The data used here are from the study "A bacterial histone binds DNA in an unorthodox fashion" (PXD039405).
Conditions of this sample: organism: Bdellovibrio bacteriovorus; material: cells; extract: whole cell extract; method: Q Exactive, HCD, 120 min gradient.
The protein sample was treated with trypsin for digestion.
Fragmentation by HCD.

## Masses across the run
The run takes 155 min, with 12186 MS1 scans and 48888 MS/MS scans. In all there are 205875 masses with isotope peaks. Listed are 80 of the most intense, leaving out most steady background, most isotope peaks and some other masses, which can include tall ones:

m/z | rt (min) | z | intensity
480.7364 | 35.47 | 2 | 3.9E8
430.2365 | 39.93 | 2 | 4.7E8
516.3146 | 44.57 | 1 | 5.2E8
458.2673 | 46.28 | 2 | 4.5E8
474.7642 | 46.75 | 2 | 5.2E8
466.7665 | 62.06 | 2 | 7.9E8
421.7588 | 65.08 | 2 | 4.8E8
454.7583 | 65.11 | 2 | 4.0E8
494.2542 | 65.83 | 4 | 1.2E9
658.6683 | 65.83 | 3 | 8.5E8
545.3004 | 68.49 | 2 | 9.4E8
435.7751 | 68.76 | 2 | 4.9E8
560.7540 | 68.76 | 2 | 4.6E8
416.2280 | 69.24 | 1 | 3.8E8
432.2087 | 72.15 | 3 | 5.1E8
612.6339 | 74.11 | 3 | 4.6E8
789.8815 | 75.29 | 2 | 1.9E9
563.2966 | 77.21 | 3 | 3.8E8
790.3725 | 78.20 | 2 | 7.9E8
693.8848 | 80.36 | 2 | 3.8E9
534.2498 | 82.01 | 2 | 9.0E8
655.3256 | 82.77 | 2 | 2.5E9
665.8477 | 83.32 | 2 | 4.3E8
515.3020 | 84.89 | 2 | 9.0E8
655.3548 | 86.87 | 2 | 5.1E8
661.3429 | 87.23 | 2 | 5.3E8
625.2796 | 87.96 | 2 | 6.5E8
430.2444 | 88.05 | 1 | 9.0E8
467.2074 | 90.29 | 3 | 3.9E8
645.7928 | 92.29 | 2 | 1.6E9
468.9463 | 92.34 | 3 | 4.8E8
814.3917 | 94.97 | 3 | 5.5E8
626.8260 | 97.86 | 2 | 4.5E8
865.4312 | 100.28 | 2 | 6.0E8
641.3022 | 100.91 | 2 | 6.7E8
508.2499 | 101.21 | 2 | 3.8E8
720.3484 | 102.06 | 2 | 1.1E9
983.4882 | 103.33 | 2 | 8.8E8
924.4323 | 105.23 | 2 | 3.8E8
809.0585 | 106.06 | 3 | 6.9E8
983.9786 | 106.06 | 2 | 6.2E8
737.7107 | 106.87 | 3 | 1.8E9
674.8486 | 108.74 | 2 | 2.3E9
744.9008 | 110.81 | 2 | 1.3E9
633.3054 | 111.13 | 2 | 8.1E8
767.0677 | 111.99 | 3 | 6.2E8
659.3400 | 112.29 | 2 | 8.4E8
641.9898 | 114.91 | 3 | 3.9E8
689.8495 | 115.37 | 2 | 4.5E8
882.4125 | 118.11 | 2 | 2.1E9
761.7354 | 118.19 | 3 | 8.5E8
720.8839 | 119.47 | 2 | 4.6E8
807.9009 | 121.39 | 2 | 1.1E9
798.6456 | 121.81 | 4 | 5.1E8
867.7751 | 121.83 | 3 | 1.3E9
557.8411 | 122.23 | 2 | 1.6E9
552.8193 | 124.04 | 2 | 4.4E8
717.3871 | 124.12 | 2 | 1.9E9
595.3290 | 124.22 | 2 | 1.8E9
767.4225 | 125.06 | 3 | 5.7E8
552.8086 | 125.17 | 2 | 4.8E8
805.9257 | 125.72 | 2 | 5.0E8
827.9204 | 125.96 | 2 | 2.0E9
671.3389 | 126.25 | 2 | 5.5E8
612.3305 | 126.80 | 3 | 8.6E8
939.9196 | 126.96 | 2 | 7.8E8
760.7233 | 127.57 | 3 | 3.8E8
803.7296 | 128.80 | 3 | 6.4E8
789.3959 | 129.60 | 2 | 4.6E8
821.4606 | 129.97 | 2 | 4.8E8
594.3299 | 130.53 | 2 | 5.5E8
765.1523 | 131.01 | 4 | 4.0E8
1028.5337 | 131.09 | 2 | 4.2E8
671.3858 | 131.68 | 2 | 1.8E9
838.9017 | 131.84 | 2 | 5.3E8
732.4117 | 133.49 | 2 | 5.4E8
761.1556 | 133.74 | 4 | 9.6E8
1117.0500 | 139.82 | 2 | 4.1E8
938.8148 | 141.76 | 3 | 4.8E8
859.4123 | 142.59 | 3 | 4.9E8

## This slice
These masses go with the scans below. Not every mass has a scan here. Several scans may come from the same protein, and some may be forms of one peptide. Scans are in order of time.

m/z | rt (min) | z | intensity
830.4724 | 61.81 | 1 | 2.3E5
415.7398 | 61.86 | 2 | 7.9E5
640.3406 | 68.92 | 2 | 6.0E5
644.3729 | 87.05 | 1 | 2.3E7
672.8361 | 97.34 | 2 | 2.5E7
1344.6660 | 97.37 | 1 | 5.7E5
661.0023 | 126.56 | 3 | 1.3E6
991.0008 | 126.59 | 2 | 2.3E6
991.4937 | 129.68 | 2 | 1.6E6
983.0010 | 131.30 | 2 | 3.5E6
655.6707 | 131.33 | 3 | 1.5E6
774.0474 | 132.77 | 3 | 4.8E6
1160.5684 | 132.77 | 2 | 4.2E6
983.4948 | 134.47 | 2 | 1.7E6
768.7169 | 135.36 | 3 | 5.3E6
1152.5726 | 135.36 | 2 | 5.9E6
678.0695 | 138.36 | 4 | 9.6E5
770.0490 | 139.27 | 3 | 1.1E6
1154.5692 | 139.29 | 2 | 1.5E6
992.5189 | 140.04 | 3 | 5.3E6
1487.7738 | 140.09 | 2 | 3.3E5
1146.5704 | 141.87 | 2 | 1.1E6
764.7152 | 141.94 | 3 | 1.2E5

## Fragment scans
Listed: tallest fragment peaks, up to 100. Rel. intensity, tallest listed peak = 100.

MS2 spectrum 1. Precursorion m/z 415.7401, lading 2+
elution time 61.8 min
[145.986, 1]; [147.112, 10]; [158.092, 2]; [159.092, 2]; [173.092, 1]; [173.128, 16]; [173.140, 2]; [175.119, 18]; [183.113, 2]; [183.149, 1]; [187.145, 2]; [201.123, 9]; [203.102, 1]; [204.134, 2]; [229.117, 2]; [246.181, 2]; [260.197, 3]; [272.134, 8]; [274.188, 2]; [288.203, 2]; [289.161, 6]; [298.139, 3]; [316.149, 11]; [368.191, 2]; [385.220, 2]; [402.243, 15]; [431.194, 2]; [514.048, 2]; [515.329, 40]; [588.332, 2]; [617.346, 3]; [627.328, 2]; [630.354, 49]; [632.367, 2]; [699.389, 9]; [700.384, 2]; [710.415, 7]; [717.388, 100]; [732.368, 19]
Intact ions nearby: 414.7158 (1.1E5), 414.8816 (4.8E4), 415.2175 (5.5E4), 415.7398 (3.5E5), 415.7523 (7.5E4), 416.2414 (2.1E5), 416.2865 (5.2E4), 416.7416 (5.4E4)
Candidate peptides:
1. ISDLINR (99%)
Source protein: Ribosomal RNA small subunit methyltransferase E (Bd3271, Q6MI96)
Marked peaks: y6 = 717.388, y5 = 630.354, y4 = 515.329, y1 = 175.119, a2 = 173.128, y3 = 402.243, b3 = 316.149, b2 = 201.123, y2-NH3 = 272.134, y2 = 289.161, b3-H2O = 298.139, y3-NH3 = 385.220, b2-H2O = 183.113, int DL = 229.117, y1-NH3 = 158.092

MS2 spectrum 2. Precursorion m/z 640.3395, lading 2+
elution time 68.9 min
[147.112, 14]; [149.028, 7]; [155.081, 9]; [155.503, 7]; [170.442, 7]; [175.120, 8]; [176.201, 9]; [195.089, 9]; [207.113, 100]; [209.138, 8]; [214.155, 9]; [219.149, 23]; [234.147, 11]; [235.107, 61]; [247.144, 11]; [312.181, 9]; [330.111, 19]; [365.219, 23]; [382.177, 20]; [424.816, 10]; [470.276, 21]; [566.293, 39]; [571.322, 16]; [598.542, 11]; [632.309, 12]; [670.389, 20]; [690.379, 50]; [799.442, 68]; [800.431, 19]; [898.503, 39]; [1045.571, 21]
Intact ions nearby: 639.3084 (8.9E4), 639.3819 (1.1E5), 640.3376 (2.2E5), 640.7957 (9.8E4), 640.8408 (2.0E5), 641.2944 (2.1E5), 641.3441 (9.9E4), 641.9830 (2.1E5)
Candidate peptides:
1. AYFVEVTHVSK (99%)
Source protein: Ribosomal RNA small subunit methyltransferase E (Bd3271, Q6MI96)
Marked peaks: a2 = 207.113, y7 = 799.442, b2 = 235.107, y8 = 898.503, int FV-CO = 219.149, y4 = 470.276, y9 = 1045.571, b3 = 382.177, y6 = 670.389, y5 = 571.322, y1 = 147.112, int FV = 247.144, y2 = 234.147

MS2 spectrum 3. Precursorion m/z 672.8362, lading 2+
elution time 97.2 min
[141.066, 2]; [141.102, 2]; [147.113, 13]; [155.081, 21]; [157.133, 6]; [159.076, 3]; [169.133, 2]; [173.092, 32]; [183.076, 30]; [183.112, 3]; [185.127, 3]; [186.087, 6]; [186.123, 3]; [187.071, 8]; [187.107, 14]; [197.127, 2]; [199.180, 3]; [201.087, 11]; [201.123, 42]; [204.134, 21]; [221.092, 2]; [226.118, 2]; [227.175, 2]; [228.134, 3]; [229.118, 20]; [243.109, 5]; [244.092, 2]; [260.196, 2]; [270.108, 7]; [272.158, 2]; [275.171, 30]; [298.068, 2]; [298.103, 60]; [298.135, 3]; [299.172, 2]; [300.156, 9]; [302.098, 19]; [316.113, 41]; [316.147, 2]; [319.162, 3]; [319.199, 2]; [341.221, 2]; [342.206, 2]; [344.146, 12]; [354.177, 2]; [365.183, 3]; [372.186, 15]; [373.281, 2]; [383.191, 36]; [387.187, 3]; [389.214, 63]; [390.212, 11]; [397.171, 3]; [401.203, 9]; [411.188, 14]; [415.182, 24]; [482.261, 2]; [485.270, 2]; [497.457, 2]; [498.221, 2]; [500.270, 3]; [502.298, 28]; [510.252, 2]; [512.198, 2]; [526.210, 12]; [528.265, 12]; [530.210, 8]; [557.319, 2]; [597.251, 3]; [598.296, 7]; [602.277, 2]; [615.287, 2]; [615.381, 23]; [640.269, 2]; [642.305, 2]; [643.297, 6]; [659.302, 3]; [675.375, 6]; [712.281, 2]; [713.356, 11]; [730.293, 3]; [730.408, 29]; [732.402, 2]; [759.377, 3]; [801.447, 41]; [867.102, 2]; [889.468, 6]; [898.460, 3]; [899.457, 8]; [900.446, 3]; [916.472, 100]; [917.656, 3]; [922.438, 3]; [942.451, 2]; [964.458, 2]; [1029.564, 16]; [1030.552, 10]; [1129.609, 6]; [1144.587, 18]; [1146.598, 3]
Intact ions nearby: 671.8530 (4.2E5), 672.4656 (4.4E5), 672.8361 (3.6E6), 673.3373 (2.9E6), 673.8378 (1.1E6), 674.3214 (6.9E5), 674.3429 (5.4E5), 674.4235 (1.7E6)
Candidate peptides:
1. EADIDADLINAGK (99%)
Source protein: 3-oxoacid CoA-transferase subunit B (Bd2097, Q6MLB7)
Marked peaks: y9 = 916.472, y4 = 389.214, b3-H2O = 298.103, int DI-CO = 201.123, y8 = 801.447, b3 = 316.113, a2 = 173.092, b2-H2O = 183.076, y3 = 275.171, y7 = 730.408, y5 = 502.298, int ADID = 415.182, y6 = 615.381, y2 = 204.134, int DI = 229.118, int DAD = 302.098, y11 = 1144.587, y10 = 1029.564, y4-NH3 = 372.186, b4-H2O = 411.188, y2-NH3 = 187.107, y1 = 147.113, int DID = 344.146, b5-H2O = 526.210, b2 = 201.087, int ADI = 300.156, int AD = 187.071, int NA = 186.087, int NAG = 243.109, y9-H2O = 898.460, b7 = 730.293, y2-H2O = 186.123, int LI-CO = 199.180, b6-H2O = 597.251, int IN = 228.134, int AD-CO = 159.076, int LIN = 341.221, y5-NH3 = 485.270, b7-H2O = 712.281, int INA = 299.172, int LI = 227.175

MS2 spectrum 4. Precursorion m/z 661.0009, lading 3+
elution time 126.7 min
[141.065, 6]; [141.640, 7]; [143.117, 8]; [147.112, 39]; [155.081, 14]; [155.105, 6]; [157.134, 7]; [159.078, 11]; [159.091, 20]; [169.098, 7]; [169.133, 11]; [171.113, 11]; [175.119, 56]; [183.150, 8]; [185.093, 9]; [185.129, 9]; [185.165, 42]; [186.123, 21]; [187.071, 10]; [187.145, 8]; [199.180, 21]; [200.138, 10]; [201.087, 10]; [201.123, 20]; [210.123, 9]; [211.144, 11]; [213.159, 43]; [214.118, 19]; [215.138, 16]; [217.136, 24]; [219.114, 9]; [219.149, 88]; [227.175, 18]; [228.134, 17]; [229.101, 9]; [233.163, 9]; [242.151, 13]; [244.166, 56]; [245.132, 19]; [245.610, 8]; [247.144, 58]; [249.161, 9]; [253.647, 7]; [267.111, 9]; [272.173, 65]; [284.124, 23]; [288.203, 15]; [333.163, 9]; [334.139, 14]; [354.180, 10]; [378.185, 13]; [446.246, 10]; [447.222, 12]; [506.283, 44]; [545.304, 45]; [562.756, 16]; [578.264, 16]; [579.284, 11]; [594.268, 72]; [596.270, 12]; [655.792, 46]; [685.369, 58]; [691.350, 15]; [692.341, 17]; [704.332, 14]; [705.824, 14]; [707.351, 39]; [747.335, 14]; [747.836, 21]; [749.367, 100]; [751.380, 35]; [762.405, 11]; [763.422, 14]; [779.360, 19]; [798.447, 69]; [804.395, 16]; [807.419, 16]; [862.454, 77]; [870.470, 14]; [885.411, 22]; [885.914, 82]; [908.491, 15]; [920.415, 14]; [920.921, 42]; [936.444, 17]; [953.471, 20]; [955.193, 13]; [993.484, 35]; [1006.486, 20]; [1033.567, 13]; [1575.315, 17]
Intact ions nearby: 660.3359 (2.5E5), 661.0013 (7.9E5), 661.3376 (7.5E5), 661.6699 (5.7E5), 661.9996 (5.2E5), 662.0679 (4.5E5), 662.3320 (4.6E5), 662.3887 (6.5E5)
Candidate peptides:
1. FVMLQSENGLLGM[Oxidation]GPFPK (99%)
Source protein: 3-oxoacid CoA-transferase subunit B (Bd2097, Q6MLB7)
Marked peaks: y7 = 749.367, a2 = 219.149, y8 = 862.454, y8-CH4SO = 798.447, b2 = 247.144, y7-CH4SO = 685.369, y2 = 244.166, y5 = 545.304, y1 = 147.112, b9 = 1006.486, y6 = 692.341, b3 = 378.185

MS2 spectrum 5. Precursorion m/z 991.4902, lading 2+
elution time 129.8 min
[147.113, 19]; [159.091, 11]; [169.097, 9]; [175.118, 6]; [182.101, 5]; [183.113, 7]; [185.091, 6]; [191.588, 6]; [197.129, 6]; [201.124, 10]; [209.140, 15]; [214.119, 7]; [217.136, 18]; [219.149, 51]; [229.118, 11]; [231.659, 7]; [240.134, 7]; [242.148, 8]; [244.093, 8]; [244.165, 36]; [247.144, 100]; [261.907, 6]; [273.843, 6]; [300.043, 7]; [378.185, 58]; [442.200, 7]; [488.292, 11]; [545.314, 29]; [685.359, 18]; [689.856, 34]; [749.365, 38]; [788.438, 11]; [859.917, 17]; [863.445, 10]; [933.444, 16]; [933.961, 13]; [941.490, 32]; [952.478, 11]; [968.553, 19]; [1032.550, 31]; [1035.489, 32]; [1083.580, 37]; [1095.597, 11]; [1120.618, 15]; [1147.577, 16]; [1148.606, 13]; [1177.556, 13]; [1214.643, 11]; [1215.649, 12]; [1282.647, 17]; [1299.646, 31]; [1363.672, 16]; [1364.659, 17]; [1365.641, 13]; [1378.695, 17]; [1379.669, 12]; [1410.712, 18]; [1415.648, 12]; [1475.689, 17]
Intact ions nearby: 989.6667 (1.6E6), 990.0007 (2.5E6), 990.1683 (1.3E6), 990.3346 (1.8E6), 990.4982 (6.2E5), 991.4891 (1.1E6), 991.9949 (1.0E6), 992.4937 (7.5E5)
Relative to scan 4, the neutral mass is about 0.98 Da heavier. Recurring here: scan 4's b2, b3, y1, y2, y5 and y7.
Candidate peptides:
1. FVMLQSEN[Deamidated]GLLGM[Oxidation]GPFPK (75%)
Source protein: 3-oxoacid CoA-transferase subunit B (Bd2097, Q6MLB7), if the peptide is right
Marked peaks: b2 = 247.144, b3 = 378.185, a2 = 219.149, y7 = 749.365, y11-CH4SO = 1083.580, y2 = 244.165, y10 = 1032.550, y5 = 545.314, y10-CH4SO = 968.553, y1 = 147.113, y16-NH3++ = 859.917, y13 = 1363.672, y11 = 1147.577, y4 = 488.292

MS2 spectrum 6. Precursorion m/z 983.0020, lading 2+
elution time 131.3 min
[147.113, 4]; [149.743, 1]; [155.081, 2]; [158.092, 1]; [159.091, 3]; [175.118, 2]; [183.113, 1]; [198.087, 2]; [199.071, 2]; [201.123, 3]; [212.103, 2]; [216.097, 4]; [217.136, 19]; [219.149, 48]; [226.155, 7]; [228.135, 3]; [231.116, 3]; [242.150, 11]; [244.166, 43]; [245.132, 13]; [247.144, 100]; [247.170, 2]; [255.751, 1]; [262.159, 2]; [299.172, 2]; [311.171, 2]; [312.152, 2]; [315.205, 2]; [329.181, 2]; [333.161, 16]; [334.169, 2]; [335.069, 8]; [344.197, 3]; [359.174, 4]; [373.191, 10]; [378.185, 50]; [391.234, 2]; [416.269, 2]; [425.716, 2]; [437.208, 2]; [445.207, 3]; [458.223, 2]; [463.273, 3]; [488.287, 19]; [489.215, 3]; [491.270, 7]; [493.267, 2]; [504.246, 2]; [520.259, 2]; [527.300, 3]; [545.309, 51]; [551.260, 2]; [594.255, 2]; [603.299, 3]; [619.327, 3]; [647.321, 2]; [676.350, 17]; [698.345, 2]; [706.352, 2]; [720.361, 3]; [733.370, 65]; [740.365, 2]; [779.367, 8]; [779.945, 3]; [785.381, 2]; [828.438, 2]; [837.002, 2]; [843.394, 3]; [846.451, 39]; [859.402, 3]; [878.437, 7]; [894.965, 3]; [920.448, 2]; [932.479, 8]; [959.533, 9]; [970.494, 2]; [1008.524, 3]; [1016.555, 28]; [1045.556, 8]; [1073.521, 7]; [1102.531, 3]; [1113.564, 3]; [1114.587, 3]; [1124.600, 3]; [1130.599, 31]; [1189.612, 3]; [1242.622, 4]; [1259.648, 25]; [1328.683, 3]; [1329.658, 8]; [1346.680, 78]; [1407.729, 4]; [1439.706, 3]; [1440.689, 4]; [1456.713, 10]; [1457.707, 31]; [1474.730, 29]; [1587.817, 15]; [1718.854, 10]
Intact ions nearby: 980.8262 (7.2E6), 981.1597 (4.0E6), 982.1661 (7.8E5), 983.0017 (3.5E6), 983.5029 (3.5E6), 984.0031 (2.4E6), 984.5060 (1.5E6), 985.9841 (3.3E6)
Compared with scan 4, the neutral mass is about 15.99 Da lighter. The peaks in common include that scan's b2, b3, y1, y2 and y5. Shifted by that mass: scan 4's y6 to 676.350, y7 to 733.370, y8 to 846.451.
Candidate peptides:
1. FVMLQSENGLLGMGPFPK (99%)
Source protein: 3-oxoacid CoA-transferase subunit B (Bd2097, Q6MLB7)
Marked peaks: b2 = 247.144, y13 = 1346.680, y7 = 733.370, y5 = 545.309, b3 = 378.185, a2 = 219.149, y2 = 244.166, y8 = 846.451, y14-NH3 = 1457.707, y11 = 1130.599, y14 = 1474.730, y10 = 1016.555, y12 = 1259.648, int ML-CO = 217.136, y4 = 488.287, y6 = 676.350, y15 = 1587.817, int ML = 245.132, int LQ = 242.150, int MLQ = 373.191, y16 = 1718.854, y14-H2O = 1456.713, y9 = 959.533, y13-NH3 = 1329.658, y2-H2O = 226.155, b4 = 491.270, y12-NH3 = 1242.622, int QS = 216.097, int LGMG = 359.174, y1 = 147.113, int VM = 231.116, b5 = 619.327, y13-H2O = 1328.683, a4 = 463.273, b10-NH3 = 1102.531, y11-NH3 = 1113.564, y3 = 391.234, int LQSE = 458.223, int GP = 155.081, int LQS = 329.181, b6 = 706.352, int LQS-H2O = 311.171, int QS-H2O = 198.087

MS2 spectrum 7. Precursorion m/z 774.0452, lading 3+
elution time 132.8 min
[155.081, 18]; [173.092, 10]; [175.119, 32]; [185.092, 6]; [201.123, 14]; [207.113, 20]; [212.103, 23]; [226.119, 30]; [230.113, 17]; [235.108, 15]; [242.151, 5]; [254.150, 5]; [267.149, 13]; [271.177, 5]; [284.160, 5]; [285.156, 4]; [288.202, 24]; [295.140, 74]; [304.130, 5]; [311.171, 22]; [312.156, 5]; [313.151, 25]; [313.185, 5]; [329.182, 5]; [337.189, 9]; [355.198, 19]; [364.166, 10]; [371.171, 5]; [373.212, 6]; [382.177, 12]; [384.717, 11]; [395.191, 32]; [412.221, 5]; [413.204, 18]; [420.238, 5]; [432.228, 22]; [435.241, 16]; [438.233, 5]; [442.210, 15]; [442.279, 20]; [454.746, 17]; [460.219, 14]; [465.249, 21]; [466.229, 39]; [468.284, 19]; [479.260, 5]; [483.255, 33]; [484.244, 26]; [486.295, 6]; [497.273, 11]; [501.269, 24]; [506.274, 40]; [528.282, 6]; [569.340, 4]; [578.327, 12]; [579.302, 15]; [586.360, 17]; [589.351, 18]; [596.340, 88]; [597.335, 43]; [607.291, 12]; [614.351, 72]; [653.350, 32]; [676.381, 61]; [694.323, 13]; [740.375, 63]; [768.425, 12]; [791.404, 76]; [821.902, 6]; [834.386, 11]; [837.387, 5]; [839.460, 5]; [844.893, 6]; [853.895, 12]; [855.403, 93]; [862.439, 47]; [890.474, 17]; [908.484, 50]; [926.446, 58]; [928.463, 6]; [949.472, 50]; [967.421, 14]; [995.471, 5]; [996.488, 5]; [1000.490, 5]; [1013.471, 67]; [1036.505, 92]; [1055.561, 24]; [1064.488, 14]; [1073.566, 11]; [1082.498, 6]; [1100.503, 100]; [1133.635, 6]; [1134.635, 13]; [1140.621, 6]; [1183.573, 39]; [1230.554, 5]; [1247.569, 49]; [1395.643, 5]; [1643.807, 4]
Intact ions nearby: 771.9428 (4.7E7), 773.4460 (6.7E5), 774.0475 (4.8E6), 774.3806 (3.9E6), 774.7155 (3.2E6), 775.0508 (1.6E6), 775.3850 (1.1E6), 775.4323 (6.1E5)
Candidate peptides:
1. QTVTALPGASFFSSADSFAM[Oxidation]IR (99%)
Source protein: 3-oxoacid CoA-transferase subunit B (Bd2097, Q6MLB7)
Marked peaks: y10 = 1100.503, y7 = 855.403, y10-CH4SO = 1036.505, b6-H2O = 596.340, y7-CH4SO = 791.404, b6 = 614.351, y9 = 1013.471, y6 = 740.375, y6-CH4SO = 676.381, y8 = 926.446, b10-H2O = 908.484, y9-CH4SO = 949.472, y11 = 1247.569, y8-CH4SO = 862.439, y4 = 506.274, y11-CH4SO = 1183.573, b5-H2O = 483.255, y5 = 653.350, y1 = 175.119, int PGA = 226.119, b5-NH3 = 484.244, int PGAS = 313.151, y2 = 288.202, b5 = 501.269, b11-H2O = 1055.561, b2-H2O = 212.103, b3-H2O = 311.171, y4-CH4SO = 442.279, int SF-CO = 207.113, int PG = 155.081, b4-NH3 = 413.204, b2 = 230.113, a6 = 586.360, y3 = 435.241, int SF = 235.108, int PGASF = 460.219, int TV = 201.123, y16++ = 853.895, int PGASFF = 607.291, int SFF = 382.177, b8 = 768.425, b11 = 1073.566, int SFF-H2O = 364.166, int TA = 173.092, y10-H2O = 1082.498, y16-CH4SO++ = 821.902, y16-H2O++ = 844.893, b9 = 839.460, y11-NH3 = 1230.554, y9-H2O = 995.471, y19++ = 996.488, y7-H2O = 837.387, y2-NH3 = 271.177, b4-H2O = 412.221, b3 = 329.182, b3-NH3 = 312.156

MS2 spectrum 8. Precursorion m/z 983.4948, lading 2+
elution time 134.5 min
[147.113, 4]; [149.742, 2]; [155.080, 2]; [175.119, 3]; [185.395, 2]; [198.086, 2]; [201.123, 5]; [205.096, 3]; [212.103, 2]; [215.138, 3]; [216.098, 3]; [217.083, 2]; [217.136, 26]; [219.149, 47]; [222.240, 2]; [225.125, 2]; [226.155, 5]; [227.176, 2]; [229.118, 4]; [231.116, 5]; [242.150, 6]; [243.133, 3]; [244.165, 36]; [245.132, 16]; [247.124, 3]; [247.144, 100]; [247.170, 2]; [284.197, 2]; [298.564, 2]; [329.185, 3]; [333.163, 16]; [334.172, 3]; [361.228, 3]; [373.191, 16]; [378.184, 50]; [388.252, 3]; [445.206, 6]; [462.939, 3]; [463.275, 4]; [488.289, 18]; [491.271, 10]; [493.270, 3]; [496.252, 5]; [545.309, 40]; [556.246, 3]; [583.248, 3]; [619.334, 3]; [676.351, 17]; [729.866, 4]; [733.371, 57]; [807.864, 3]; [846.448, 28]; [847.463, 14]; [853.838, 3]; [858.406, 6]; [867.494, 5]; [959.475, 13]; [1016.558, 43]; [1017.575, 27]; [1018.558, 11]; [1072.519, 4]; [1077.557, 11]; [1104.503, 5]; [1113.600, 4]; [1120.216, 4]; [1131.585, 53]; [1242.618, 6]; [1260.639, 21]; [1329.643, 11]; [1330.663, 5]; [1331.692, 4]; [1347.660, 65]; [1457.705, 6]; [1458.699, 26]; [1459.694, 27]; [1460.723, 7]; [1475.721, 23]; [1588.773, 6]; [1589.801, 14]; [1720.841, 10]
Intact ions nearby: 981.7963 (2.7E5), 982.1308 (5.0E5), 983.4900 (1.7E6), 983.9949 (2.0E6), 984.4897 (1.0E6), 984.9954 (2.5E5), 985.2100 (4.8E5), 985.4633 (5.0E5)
Against scan 6, this peptide measures about 0.99 Da heavier. Shared peaks include that scan's y1, y2, y4, y5, y6, y7, y8 and y10. Moved by the same mass: that scan's y11 to 1131.585, y12 to 1260.639, y13 to 1347.660, y14 to 1475.721.
Candidate peptides:
1. FVMLQSEN[Deamidated]GLLGMGPFPK (99%)
Source protein: 3-oxoacid CoA-transferase subunit B (Bd2097, Q6MLB7)
Marked peaks: b2 = 247.144, y13 = 1347.660, y7 = 733.371, y11 = 1131.585, b3 = 378.184, a2 = 219.149, y10 = 1016.558, y5 = 545.309, y2 = 244.165, y8 = 846.448, y14-NH3 iso1 = 1459.694, int ML-CO = 217.136, y14-NH3 = 1458.699, y14 = 1475.721, y12 = 1260.639, y4 = 488.289, y6 = 676.351, int MLQ = 373.191, int ML = 245.132, y13-H2O = 1329.643, b4 = 491.271, y14-H2O = 1457.705, int LQ = 242.150, y12-H2O = 1242.618, y2-H2O = 226.155, int VM = 231.116, a4 = 463.275, y1 = 147.113, b5 = 619.334, int QS = 216.098, int SE = 217.083, int QS-H2O = 198.086, int LL = 227.176, int GLL = 284.197, int GP = 155.080

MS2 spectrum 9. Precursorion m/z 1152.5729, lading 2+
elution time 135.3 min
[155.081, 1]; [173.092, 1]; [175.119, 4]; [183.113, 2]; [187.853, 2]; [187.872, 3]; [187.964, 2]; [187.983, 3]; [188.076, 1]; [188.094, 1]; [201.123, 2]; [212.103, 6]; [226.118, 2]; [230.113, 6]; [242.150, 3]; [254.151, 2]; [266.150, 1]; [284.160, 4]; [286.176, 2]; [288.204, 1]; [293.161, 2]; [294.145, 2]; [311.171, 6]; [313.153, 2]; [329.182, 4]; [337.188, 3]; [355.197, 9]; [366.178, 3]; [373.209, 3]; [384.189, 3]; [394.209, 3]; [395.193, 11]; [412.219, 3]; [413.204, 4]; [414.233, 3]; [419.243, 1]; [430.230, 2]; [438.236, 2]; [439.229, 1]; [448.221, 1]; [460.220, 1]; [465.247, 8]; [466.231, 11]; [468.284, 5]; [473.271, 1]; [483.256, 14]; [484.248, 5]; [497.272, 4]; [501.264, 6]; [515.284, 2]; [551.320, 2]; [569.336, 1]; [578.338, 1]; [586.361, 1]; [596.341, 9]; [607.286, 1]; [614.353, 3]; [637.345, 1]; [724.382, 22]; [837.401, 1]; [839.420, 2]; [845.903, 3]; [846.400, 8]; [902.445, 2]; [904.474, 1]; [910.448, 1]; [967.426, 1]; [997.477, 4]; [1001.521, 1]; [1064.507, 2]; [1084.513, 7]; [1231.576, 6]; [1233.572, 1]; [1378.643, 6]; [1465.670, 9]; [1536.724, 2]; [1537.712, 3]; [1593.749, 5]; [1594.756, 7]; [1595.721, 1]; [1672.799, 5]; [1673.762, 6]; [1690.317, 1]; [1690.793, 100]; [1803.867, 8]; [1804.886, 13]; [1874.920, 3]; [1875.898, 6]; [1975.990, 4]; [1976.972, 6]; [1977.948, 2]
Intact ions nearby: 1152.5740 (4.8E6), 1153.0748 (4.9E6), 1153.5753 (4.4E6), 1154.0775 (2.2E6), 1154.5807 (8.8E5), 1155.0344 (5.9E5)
Relative to scan 7, the neutral mass is about 15.98 Da lighter. Shared peaks include scan 7's b2, b3, b5, b6, y1 and y2. Shifted by that mass: scan 7's y6 to 724.382, y7 to 839.420, y8 to 910.448, y9 to 997.477, y10 to 1084.513.
Candidate peptides:
1. QTVTALPGASFFSSADSFAMIR (99%)
Source protein: 3-oxoacid CoA-transferase subunit B (Bd2097, Q6MLB7)
Marked peaks: y16 = 1690.793, y6 = 724.382, b5-H2O = 483.256, b6-H2O = 596.341, y13 = 1465.670, y17 = 1803.867, y15 iso1 = 1594.756, y10 = 1084.513, b2 = 230.113, y16-NH3 = 1673.762, b3-H2O = 311.171, y12 = 1378.643, b5 = 501.264, y11 = 1231.576, b2-H2O = 212.103, y15 = 1593.749, b5-NH3 = 484.248, y16-H2O = 1672.799, y1 = 175.119, y9 = 997.477, b3 = 329.182, y19 = 1975.990, b4-NH3 = 413.204, y18 = 1874.920, y16++ = 845.903, b6 = 614.353, int TVTA = 373.209, b4-H2O = 412.219, int TAL = 286.176, y14 = 1536.724, b4 = 430.230, y7 = 839.420, int TV = 201.123, int TV-H2O = 183.113, int PGAS = 313.153, int PGA = 226.118, y17++ = 902.445, int PG = 155.081, y16-NH3++ = 837.401, y2 = 288.204, int TA = 173.092, a6 = 586.361, y11-H2O++ = 607.286, y5 = 637.345, y8 = 910.448, int PGASF = 460.220, a5 = 473.271, y3 = 419.243

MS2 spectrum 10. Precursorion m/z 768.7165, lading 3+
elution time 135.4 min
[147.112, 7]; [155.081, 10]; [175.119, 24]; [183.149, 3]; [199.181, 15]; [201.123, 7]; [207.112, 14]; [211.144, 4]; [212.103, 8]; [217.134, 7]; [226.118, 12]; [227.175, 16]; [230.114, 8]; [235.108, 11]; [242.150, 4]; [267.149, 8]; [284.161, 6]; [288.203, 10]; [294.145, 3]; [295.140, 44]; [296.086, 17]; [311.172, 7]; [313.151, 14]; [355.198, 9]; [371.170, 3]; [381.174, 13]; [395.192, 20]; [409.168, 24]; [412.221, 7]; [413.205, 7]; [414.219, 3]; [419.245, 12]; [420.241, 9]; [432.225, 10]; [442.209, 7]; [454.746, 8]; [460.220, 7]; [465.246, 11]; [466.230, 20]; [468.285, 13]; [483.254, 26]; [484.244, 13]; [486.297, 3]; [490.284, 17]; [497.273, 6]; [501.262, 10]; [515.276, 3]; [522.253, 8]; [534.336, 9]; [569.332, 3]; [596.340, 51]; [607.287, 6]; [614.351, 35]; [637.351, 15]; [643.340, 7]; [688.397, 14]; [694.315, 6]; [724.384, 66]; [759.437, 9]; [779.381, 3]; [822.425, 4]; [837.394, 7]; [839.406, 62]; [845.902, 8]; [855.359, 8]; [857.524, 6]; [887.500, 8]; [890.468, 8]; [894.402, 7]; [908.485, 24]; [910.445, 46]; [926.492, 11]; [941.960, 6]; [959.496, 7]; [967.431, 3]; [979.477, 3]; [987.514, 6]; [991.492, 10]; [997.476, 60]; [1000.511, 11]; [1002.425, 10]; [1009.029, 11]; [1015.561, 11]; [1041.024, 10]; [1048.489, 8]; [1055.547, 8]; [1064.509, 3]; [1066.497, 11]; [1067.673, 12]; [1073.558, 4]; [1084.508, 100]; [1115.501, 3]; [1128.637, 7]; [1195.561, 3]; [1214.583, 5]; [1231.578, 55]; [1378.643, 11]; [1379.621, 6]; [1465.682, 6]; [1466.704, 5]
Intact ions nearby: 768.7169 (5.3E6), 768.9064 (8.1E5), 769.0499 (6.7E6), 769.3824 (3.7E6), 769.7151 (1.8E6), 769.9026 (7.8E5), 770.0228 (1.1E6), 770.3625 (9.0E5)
The same neutral mass as scan 9, in a different charge state and at about the same time. Shared peaks include scan 9's y7, y8, y9, y10, y11, y12, y13 and y16++.
Candidate peptides:
1. QTVTALPGASFFSSADSFAMIR (99%)
Source protein: 3-oxoacid CoA-transferase subunit B (Bd2097, Q6MLB7)
Marked peaks: y10 = 1084.508, y6 = 724.384, y7 = 839.406, y9 = 997.476, y11 = 1231.578, b6-H2O = 596.340, y8 = 910.445, b6 = 614.351, b5-H2O = 483.254, b10-H2O = 908.485, y1 = 175.119, y4 = 490.284, y5 = 637.351, int SF-CO = 207.112, int PGAS = 313.151, b5-NH3 = 484.244, y3 = 419.245, int PGA = 226.118, int SF = 235.108, y10-H2O = 1066.497, y12 = 1378.643, b10 = 926.492, b5 = 501.262, y2 = 288.203, int PG = 155.081, b2 = 230.114, y16++ = 845.902, b2-H2O = 212.103, b11-H2O = 1055.547, b4-H2O = 412.221, int TV = 201.123, int PGASF = 460.220, b3-H2O = 311.172, b4-NH3 = 413.205, y16-NH3++ = 837.394, y11-H2O++ = 607.287, y13 = 1465.682, int LP = 211.144, b9-NH3 = 822.425, b11 = 1073.558, int LP-CO = 183.149, y9-H2O = 979.477

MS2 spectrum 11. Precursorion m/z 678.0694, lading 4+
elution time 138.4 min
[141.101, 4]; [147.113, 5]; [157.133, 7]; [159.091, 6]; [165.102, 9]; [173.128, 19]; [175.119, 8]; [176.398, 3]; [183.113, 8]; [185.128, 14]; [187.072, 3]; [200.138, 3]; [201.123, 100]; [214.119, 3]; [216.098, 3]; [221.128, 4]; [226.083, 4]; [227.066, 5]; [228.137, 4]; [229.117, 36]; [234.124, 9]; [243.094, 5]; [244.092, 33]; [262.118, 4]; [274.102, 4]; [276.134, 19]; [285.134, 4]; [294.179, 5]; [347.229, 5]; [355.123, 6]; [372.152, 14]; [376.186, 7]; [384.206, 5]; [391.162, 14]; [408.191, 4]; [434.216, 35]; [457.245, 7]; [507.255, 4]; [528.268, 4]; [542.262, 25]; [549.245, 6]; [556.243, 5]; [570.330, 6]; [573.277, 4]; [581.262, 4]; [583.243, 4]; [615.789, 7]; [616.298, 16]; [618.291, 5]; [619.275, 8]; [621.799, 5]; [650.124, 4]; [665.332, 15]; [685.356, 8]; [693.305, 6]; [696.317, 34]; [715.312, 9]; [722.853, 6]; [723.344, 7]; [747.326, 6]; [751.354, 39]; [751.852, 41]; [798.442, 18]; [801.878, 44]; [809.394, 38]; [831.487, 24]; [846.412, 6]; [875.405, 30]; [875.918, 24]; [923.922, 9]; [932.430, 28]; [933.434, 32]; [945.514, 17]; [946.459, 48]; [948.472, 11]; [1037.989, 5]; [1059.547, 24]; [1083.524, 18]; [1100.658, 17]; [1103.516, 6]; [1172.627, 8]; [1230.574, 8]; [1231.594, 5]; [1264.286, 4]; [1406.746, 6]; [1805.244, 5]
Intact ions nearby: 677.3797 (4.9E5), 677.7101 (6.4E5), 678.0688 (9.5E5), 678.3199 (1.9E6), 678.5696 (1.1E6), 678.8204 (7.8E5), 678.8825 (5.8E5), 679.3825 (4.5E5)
Candidate peptides:
1. DLFQDQVNFTGDVFHHIFDVC[Carbamidomethyl]R (99%)
Source protein: Ribosomal RNA small subunit methyltransferase E (Bd3271, Q6MI96)
Marked peaks: a2 = 201.123, y7 = 946.459, y13++ = 801.878, y12++ iso1 = 751.852, y12++ = 751.354, y6 = 809.394, b2 = 229.117, y3 = 434.216, y5 = 696.317, int QD = 244.092, y14++ = 875.405, y15++ = 932.430, y8++ = 542.262, int FQ = 276.134, y8 = 1083.524, y10++ = 665.332, int QDQ = 372.152, int FQD = 391.162, y15-NH3++ = 923.922, int NF-CO = 234.124, y1 = 175.119, b5 = 619.275, y9 = 1230.574, b3 = 376.186, y9++ = 615.789, b6 = 747.326, y18++ = 1103.516, b7 = 846.412, y11++ = 722.853, y4 = 549.245, int VFH = 384.206, int FH = 285.134, int TGD = 274.102, int QV = 228.137, int NF = 262.118, int QV-CO = 200.138, int VN = 214.119, int QD-CO = 216.098
Another precursor seems to contribute: LALNFLDLYFK/2 at m/z 678.88, with y1 = 147.113, b2 = 185.128, y2 = 294.179, y3 = 457.245, y4 = 570.330, y5 = 685.356, y6 = 798.442, y7 = 945.514, y8 = 1059.547

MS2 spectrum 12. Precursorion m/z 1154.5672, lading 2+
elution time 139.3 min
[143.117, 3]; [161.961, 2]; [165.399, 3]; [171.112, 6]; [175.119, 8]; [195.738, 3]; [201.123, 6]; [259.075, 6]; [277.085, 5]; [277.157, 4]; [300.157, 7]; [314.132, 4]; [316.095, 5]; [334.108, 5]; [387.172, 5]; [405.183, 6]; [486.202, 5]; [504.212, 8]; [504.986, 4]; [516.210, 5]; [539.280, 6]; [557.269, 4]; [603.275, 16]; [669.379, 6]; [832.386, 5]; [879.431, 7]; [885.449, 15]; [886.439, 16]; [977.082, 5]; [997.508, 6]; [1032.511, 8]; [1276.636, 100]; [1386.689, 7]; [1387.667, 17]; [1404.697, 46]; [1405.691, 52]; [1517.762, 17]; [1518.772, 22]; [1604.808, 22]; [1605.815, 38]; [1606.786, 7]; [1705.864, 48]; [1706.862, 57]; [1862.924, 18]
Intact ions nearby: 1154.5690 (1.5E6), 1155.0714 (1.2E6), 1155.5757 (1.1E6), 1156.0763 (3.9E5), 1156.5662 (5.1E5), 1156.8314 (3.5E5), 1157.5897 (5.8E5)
Candidate peptides:
1. AVEM[Oxidation]GVTSIQPFFSEFSFLR (99%)
Source protein: Ribosomal RNA small subunit methyltransferase E (Bd3271, Q6MI96)
Marked peaks: b12 = 1276.636, y14 iso1 = 1706.862, b13-H2O = 1405.691, y14 = 1705.864, y11 = 1404.697, y13 iso1 = 1605.815, y12 iso1 = 1518.772, y13 = 1604.808, y11-NH3 = 1387.667, y12 = 1517.762, b9-H2O = 886.439, b6 = 603.275, y7 = 885.449, b10 = 1032.511, b5 = 504.212, y1 = 175.119, b3 = 300.157, y11-H2O = 1386.689, b2 = 171.112, int VT = 201.123, int EM[Oxidation]-H2O = 259.075, y5 = 669.379, int M[Oxidation]GVT = 405.183, b6-CH4SO = 539.280, int EM[Oxidation]G-H2O = 316.095, int EM[Oxidation] = 277.085, b5-H2O = 486.202, int EM[Oxidation]G = 334.108, a2 = 143.117

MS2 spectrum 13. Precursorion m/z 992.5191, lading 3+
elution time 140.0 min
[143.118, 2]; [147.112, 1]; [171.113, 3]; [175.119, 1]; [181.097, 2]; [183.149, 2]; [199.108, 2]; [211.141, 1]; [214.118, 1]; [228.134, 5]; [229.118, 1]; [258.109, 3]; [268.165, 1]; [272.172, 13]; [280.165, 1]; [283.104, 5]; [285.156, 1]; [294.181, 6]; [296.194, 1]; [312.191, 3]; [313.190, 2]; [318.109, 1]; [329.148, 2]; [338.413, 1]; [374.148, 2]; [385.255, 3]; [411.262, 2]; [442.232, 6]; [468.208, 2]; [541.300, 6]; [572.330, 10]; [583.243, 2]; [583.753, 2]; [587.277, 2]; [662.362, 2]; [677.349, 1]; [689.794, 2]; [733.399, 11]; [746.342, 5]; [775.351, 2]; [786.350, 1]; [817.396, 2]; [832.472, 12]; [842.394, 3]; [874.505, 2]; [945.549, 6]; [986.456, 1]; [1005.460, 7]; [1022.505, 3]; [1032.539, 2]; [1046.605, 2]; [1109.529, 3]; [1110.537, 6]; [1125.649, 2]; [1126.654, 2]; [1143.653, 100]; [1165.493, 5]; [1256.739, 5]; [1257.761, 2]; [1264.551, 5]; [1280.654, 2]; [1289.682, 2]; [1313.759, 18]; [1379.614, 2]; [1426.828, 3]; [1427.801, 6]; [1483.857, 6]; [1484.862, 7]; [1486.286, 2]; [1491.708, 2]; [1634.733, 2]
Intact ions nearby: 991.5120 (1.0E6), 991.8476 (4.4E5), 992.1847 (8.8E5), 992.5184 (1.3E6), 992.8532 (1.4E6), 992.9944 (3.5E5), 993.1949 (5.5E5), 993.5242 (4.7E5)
Candidate peptides:
1. IAQEVEDGYC[Carbamidomethyl]VNLGIGIPTLVANYIPR isolated at M+1 (99%)
Source protein: 3-oxoacid CoA-transferase subunit B (Bd2097, Q6MLB7)
Marked peaks: y10 = 1143.653, y12 = 1313.759, y2 = 272.172, y7 = 832.472, y6 = 733.399, y10++ = 572.330, b9 = 1005.460, y14 iso1 = 1484.862, b5 = 541.300, y8 = 945.549, y14 = 1483.857, int IPT-H2O = 294.181, b4 = 442.232, y11 = 1256.739, int NL = 228.134, b10 = 1165.493, b11 = 1264.551, int LG = 171.113, y3 = 385.255, b8 = 842.394, int IPT = 312.191, int QE = 258.109, y13 = 1426.828, int PT = 199.108, y9 = 1046.605, b3 = 313.190, int PT-H2O = 181.097, int C[Carbamidomethyl]VN = 374.148, int PTLV = 411.262, int LG-CO = 143.118, y5 = 662.362, y10-H2O iso1 = 1126.654, int AQE = 329.148, y10-H2O = 1125.649, y1 = 175.119, int NLG = 285.156, int VN = 214.118, int EV = 229.118, int GIP = 268.165

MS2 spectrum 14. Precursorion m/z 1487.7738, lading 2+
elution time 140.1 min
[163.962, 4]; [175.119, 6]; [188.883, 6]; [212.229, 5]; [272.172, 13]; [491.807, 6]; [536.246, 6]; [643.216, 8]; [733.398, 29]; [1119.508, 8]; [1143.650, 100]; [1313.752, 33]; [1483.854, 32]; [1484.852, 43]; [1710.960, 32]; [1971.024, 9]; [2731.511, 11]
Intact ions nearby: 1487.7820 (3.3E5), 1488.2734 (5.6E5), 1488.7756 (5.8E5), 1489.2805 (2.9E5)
Candidate peptides:
1. IAQEVEDGYC[Carbamidomethyl]VNLGIGIPTLVANYIPR (90%)
Source protein: 3-oxoacid CoA-transferase subunit B (Bd2097, Q6MLB7)
Marked peaks: y10 = 1143.650, y14 iso1 = 1484.852, y12 = 1313.752, y14 = 1483.854, y16 = 1710.960, y6 = 733.398, y2 = 272.172, y1 = 175.119

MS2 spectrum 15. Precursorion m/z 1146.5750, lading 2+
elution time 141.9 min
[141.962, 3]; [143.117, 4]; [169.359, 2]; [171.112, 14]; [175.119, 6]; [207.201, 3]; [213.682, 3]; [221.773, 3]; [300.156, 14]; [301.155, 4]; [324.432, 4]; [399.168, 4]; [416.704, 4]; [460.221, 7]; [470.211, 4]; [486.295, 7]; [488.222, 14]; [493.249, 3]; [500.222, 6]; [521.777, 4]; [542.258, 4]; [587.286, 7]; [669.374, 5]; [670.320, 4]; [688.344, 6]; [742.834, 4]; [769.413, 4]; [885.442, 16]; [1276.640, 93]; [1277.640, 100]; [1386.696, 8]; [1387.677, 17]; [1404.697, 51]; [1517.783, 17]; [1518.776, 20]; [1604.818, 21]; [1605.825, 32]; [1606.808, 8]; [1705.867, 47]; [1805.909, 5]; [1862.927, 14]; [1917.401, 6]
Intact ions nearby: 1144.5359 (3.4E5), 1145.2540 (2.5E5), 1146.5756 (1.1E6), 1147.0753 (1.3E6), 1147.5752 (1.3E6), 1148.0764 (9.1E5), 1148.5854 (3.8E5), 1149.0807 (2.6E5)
Against scan 12, this peptide measures about 15.98 Da lighter. Shared peaks include scan 12's b3, y1, y5, y7, y11, y12, y13 and y14. Shifted by that mass: that scan's b5 to 488.222, b6 to 587.286.
Candidate peptides:
1. AVEMGVTSIQPFFSEFSFLR (99%)
Source protein: Ribosomal RNA small subunit methyltransferase E (Bd3271, Q6MI96)
Marked peaks: y10 iso1 = 1277.640, y10 = 1276.640, y11 = 1404.697, y14 = 1705.867, y13 iso1 = 1605.825, y13 = 1604.818, y12 iso1 = 1518.776, y11-NH3 = 1387.677, y12 = 1517.783, y7 = 885.442, b2 = 171.112, b5 = 488.222, b3 = 300.156, y11-H2O = 1386.696, b6 = 587.286, a5 = 460.221, y1 = 175.119, b7 = 688.344, y5 = 669.374, b7-H2O = 670.320, b5-H2O = 470.211, a2 = 143.117

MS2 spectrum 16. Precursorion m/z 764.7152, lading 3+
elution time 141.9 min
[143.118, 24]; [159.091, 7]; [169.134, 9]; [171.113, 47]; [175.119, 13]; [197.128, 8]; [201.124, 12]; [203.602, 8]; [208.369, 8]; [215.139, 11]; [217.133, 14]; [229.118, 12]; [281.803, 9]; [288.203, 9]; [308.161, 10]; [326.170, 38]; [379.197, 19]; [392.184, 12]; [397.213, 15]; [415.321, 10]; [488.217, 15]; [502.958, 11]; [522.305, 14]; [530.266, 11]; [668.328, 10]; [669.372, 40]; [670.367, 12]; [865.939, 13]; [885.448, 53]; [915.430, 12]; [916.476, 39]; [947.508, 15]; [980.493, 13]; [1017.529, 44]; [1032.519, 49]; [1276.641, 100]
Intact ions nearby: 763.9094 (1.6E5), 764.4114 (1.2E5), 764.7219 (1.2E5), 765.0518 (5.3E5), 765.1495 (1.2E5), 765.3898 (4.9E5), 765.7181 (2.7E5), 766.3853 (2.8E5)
The same neutral mass as scan 15, at another charge and at about the same time. The peaks in common include that scan's b2, b5, y1, y5, y7 and y10.
Candidate peptides:
1. AVEMGVTSIQPFFSEFSFLR (90%)
Source protein: Ribosomal RNA small subunit methyltransferase E (Bd3271, Q6MI96)
Marked peaks: y10 = 1276.641, y7 = 885.448, y8 = 1032.519, b2 = 171.113, y5 = 669.372, a2 = 143.118, b5 = 488.217, y4 = 522.305, y1 = 175.119, int VT = 201.124, int VE = 229.118, y2 = 288.203

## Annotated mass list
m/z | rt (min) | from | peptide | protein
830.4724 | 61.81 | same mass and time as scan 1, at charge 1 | ISDLINR | Ribosomal RNA small subunit methyltransferase E (Q6MI96)
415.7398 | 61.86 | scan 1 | ISDLINR | Ribosomal RNA small subunit methyltransferase E (Q6MI96)
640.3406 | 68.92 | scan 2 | AYFVEVTHVSK | Ribosomal RNA small subunit methyltransferase E (Q6MI96)
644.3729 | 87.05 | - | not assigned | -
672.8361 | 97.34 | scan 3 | EADIDADLINAGK | 3-oxoacid CoA-transferase subunit B (Q6MLB7)
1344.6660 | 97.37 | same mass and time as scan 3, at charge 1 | EADIDADLINAGK | 3-oxoacid CoA-transferase subunit B (Q6MLB7)
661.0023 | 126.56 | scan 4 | FVMLQSENGLLGM[Oxidation]GPFPK | 3-oxoacid CoA-transferase subunit B (Q6MLB7)
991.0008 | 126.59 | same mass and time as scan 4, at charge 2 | FVMLQSENGLLGM[Oxidation]GPFPK | 3-oxoacid CoA-transferase subunit B (Q6MLB7)
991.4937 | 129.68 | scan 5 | FVMLQSEN[Deamidated]GLLGM[Oxidation]GPFPK (uncertain) | 3-oxoacid CoA-transferase subunit B (Q6MLB7), if the peptide is right
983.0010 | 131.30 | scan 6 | FVMLQSENGLLGMGPFPK | 3-oxoacid CoA-transferase subunit B (Q6MLB7)
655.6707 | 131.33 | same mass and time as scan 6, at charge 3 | FVMLQSENGLLGMGPFPK | 3-oxoacid CoA-transferase subunit B (Q6MLB7)
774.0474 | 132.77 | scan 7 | QTVTALPGASFFSSADSFAM[Oxidation]IR | 3-oxoacid CoA-transferase subunit B (Q6MLB7)
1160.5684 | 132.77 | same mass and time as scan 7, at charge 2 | QTVTALPGASFFSSADSFAM[Oxidation]IR | 3-oxoacid CoA-transferase subunit B (Q6MLB7)
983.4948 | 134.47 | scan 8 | FVMLQSEN[Deamidated]GLLGMGPFPK | 3-oxoacid CoA-transferase subunit B (Q6MLB7)
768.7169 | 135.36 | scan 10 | QTVTALPGASFFSSADSFAMIR | 3-oxoacid CoA-transferase subunit B (Q6MLB7)
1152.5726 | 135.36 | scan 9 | QTVTALPGASFFSSADSFAMIR | 3-oxoacid CoA-transferase subunit B (Q6MLB7)
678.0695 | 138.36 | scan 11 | DLFQDQVNFTGDVFHHIFDVC[Carbamidomethyl]R | Ribosomal RNA small subunit methyltransferase E (Q6MI96)
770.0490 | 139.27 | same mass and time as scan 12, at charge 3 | AVEM[Oxidation]GVTSIQPFFSEFSFLR | Ribosomal RNA small subunit methyltransferase E (Q6MI96)
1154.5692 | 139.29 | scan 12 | AVEM[Oxidation]GVTSIQPFFSEFSFLR | Ribosomal RNA small subunit methyltransferase E (Q6MI96)
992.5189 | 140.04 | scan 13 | IAQEVEDGYC[Carbamidomethyl]VNLGIGIPTLVANYIPR isolated at M+1 | 3-oxoacid CoA-transferase subunit B (Q6MLB7)
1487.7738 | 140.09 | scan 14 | IAQEVEDGYC[Carbamidomethyl]VNLGIGIPTLVANYIPR | 3-oxoacid CoA-transferase subunit B (Q6MLB7)
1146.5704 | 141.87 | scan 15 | AVEMGVTSIQPFFSEFSFLR | Ribosomal RNA small subunit methyltransferase E (Q6MI96)
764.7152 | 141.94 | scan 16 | AVEMGVTSIQPFFSEFSFLR | Ribosomal RNA small subunit methyltransferase E (Q6MI96)

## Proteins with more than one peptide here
- Scans 1, 2, 11, 12, 15 and 16: 4 peptides of Ribosomal RNA small subunit methyltransferase E (Bd3271, Q6MI96). These scans cover residues 10-31, 47-57, 97-116 and 157-163 of its 253 residues.
- Scans 3, 4, 6, 7, 8, 9, 10, 13 and 14: 4 peptides of 3-oxoacid CoA-transferase subunit B (Bd2097, Q6MLB7). These scans cover residues 12-38 and 41-93 of its 218 residues. Scan 5 may belong here too.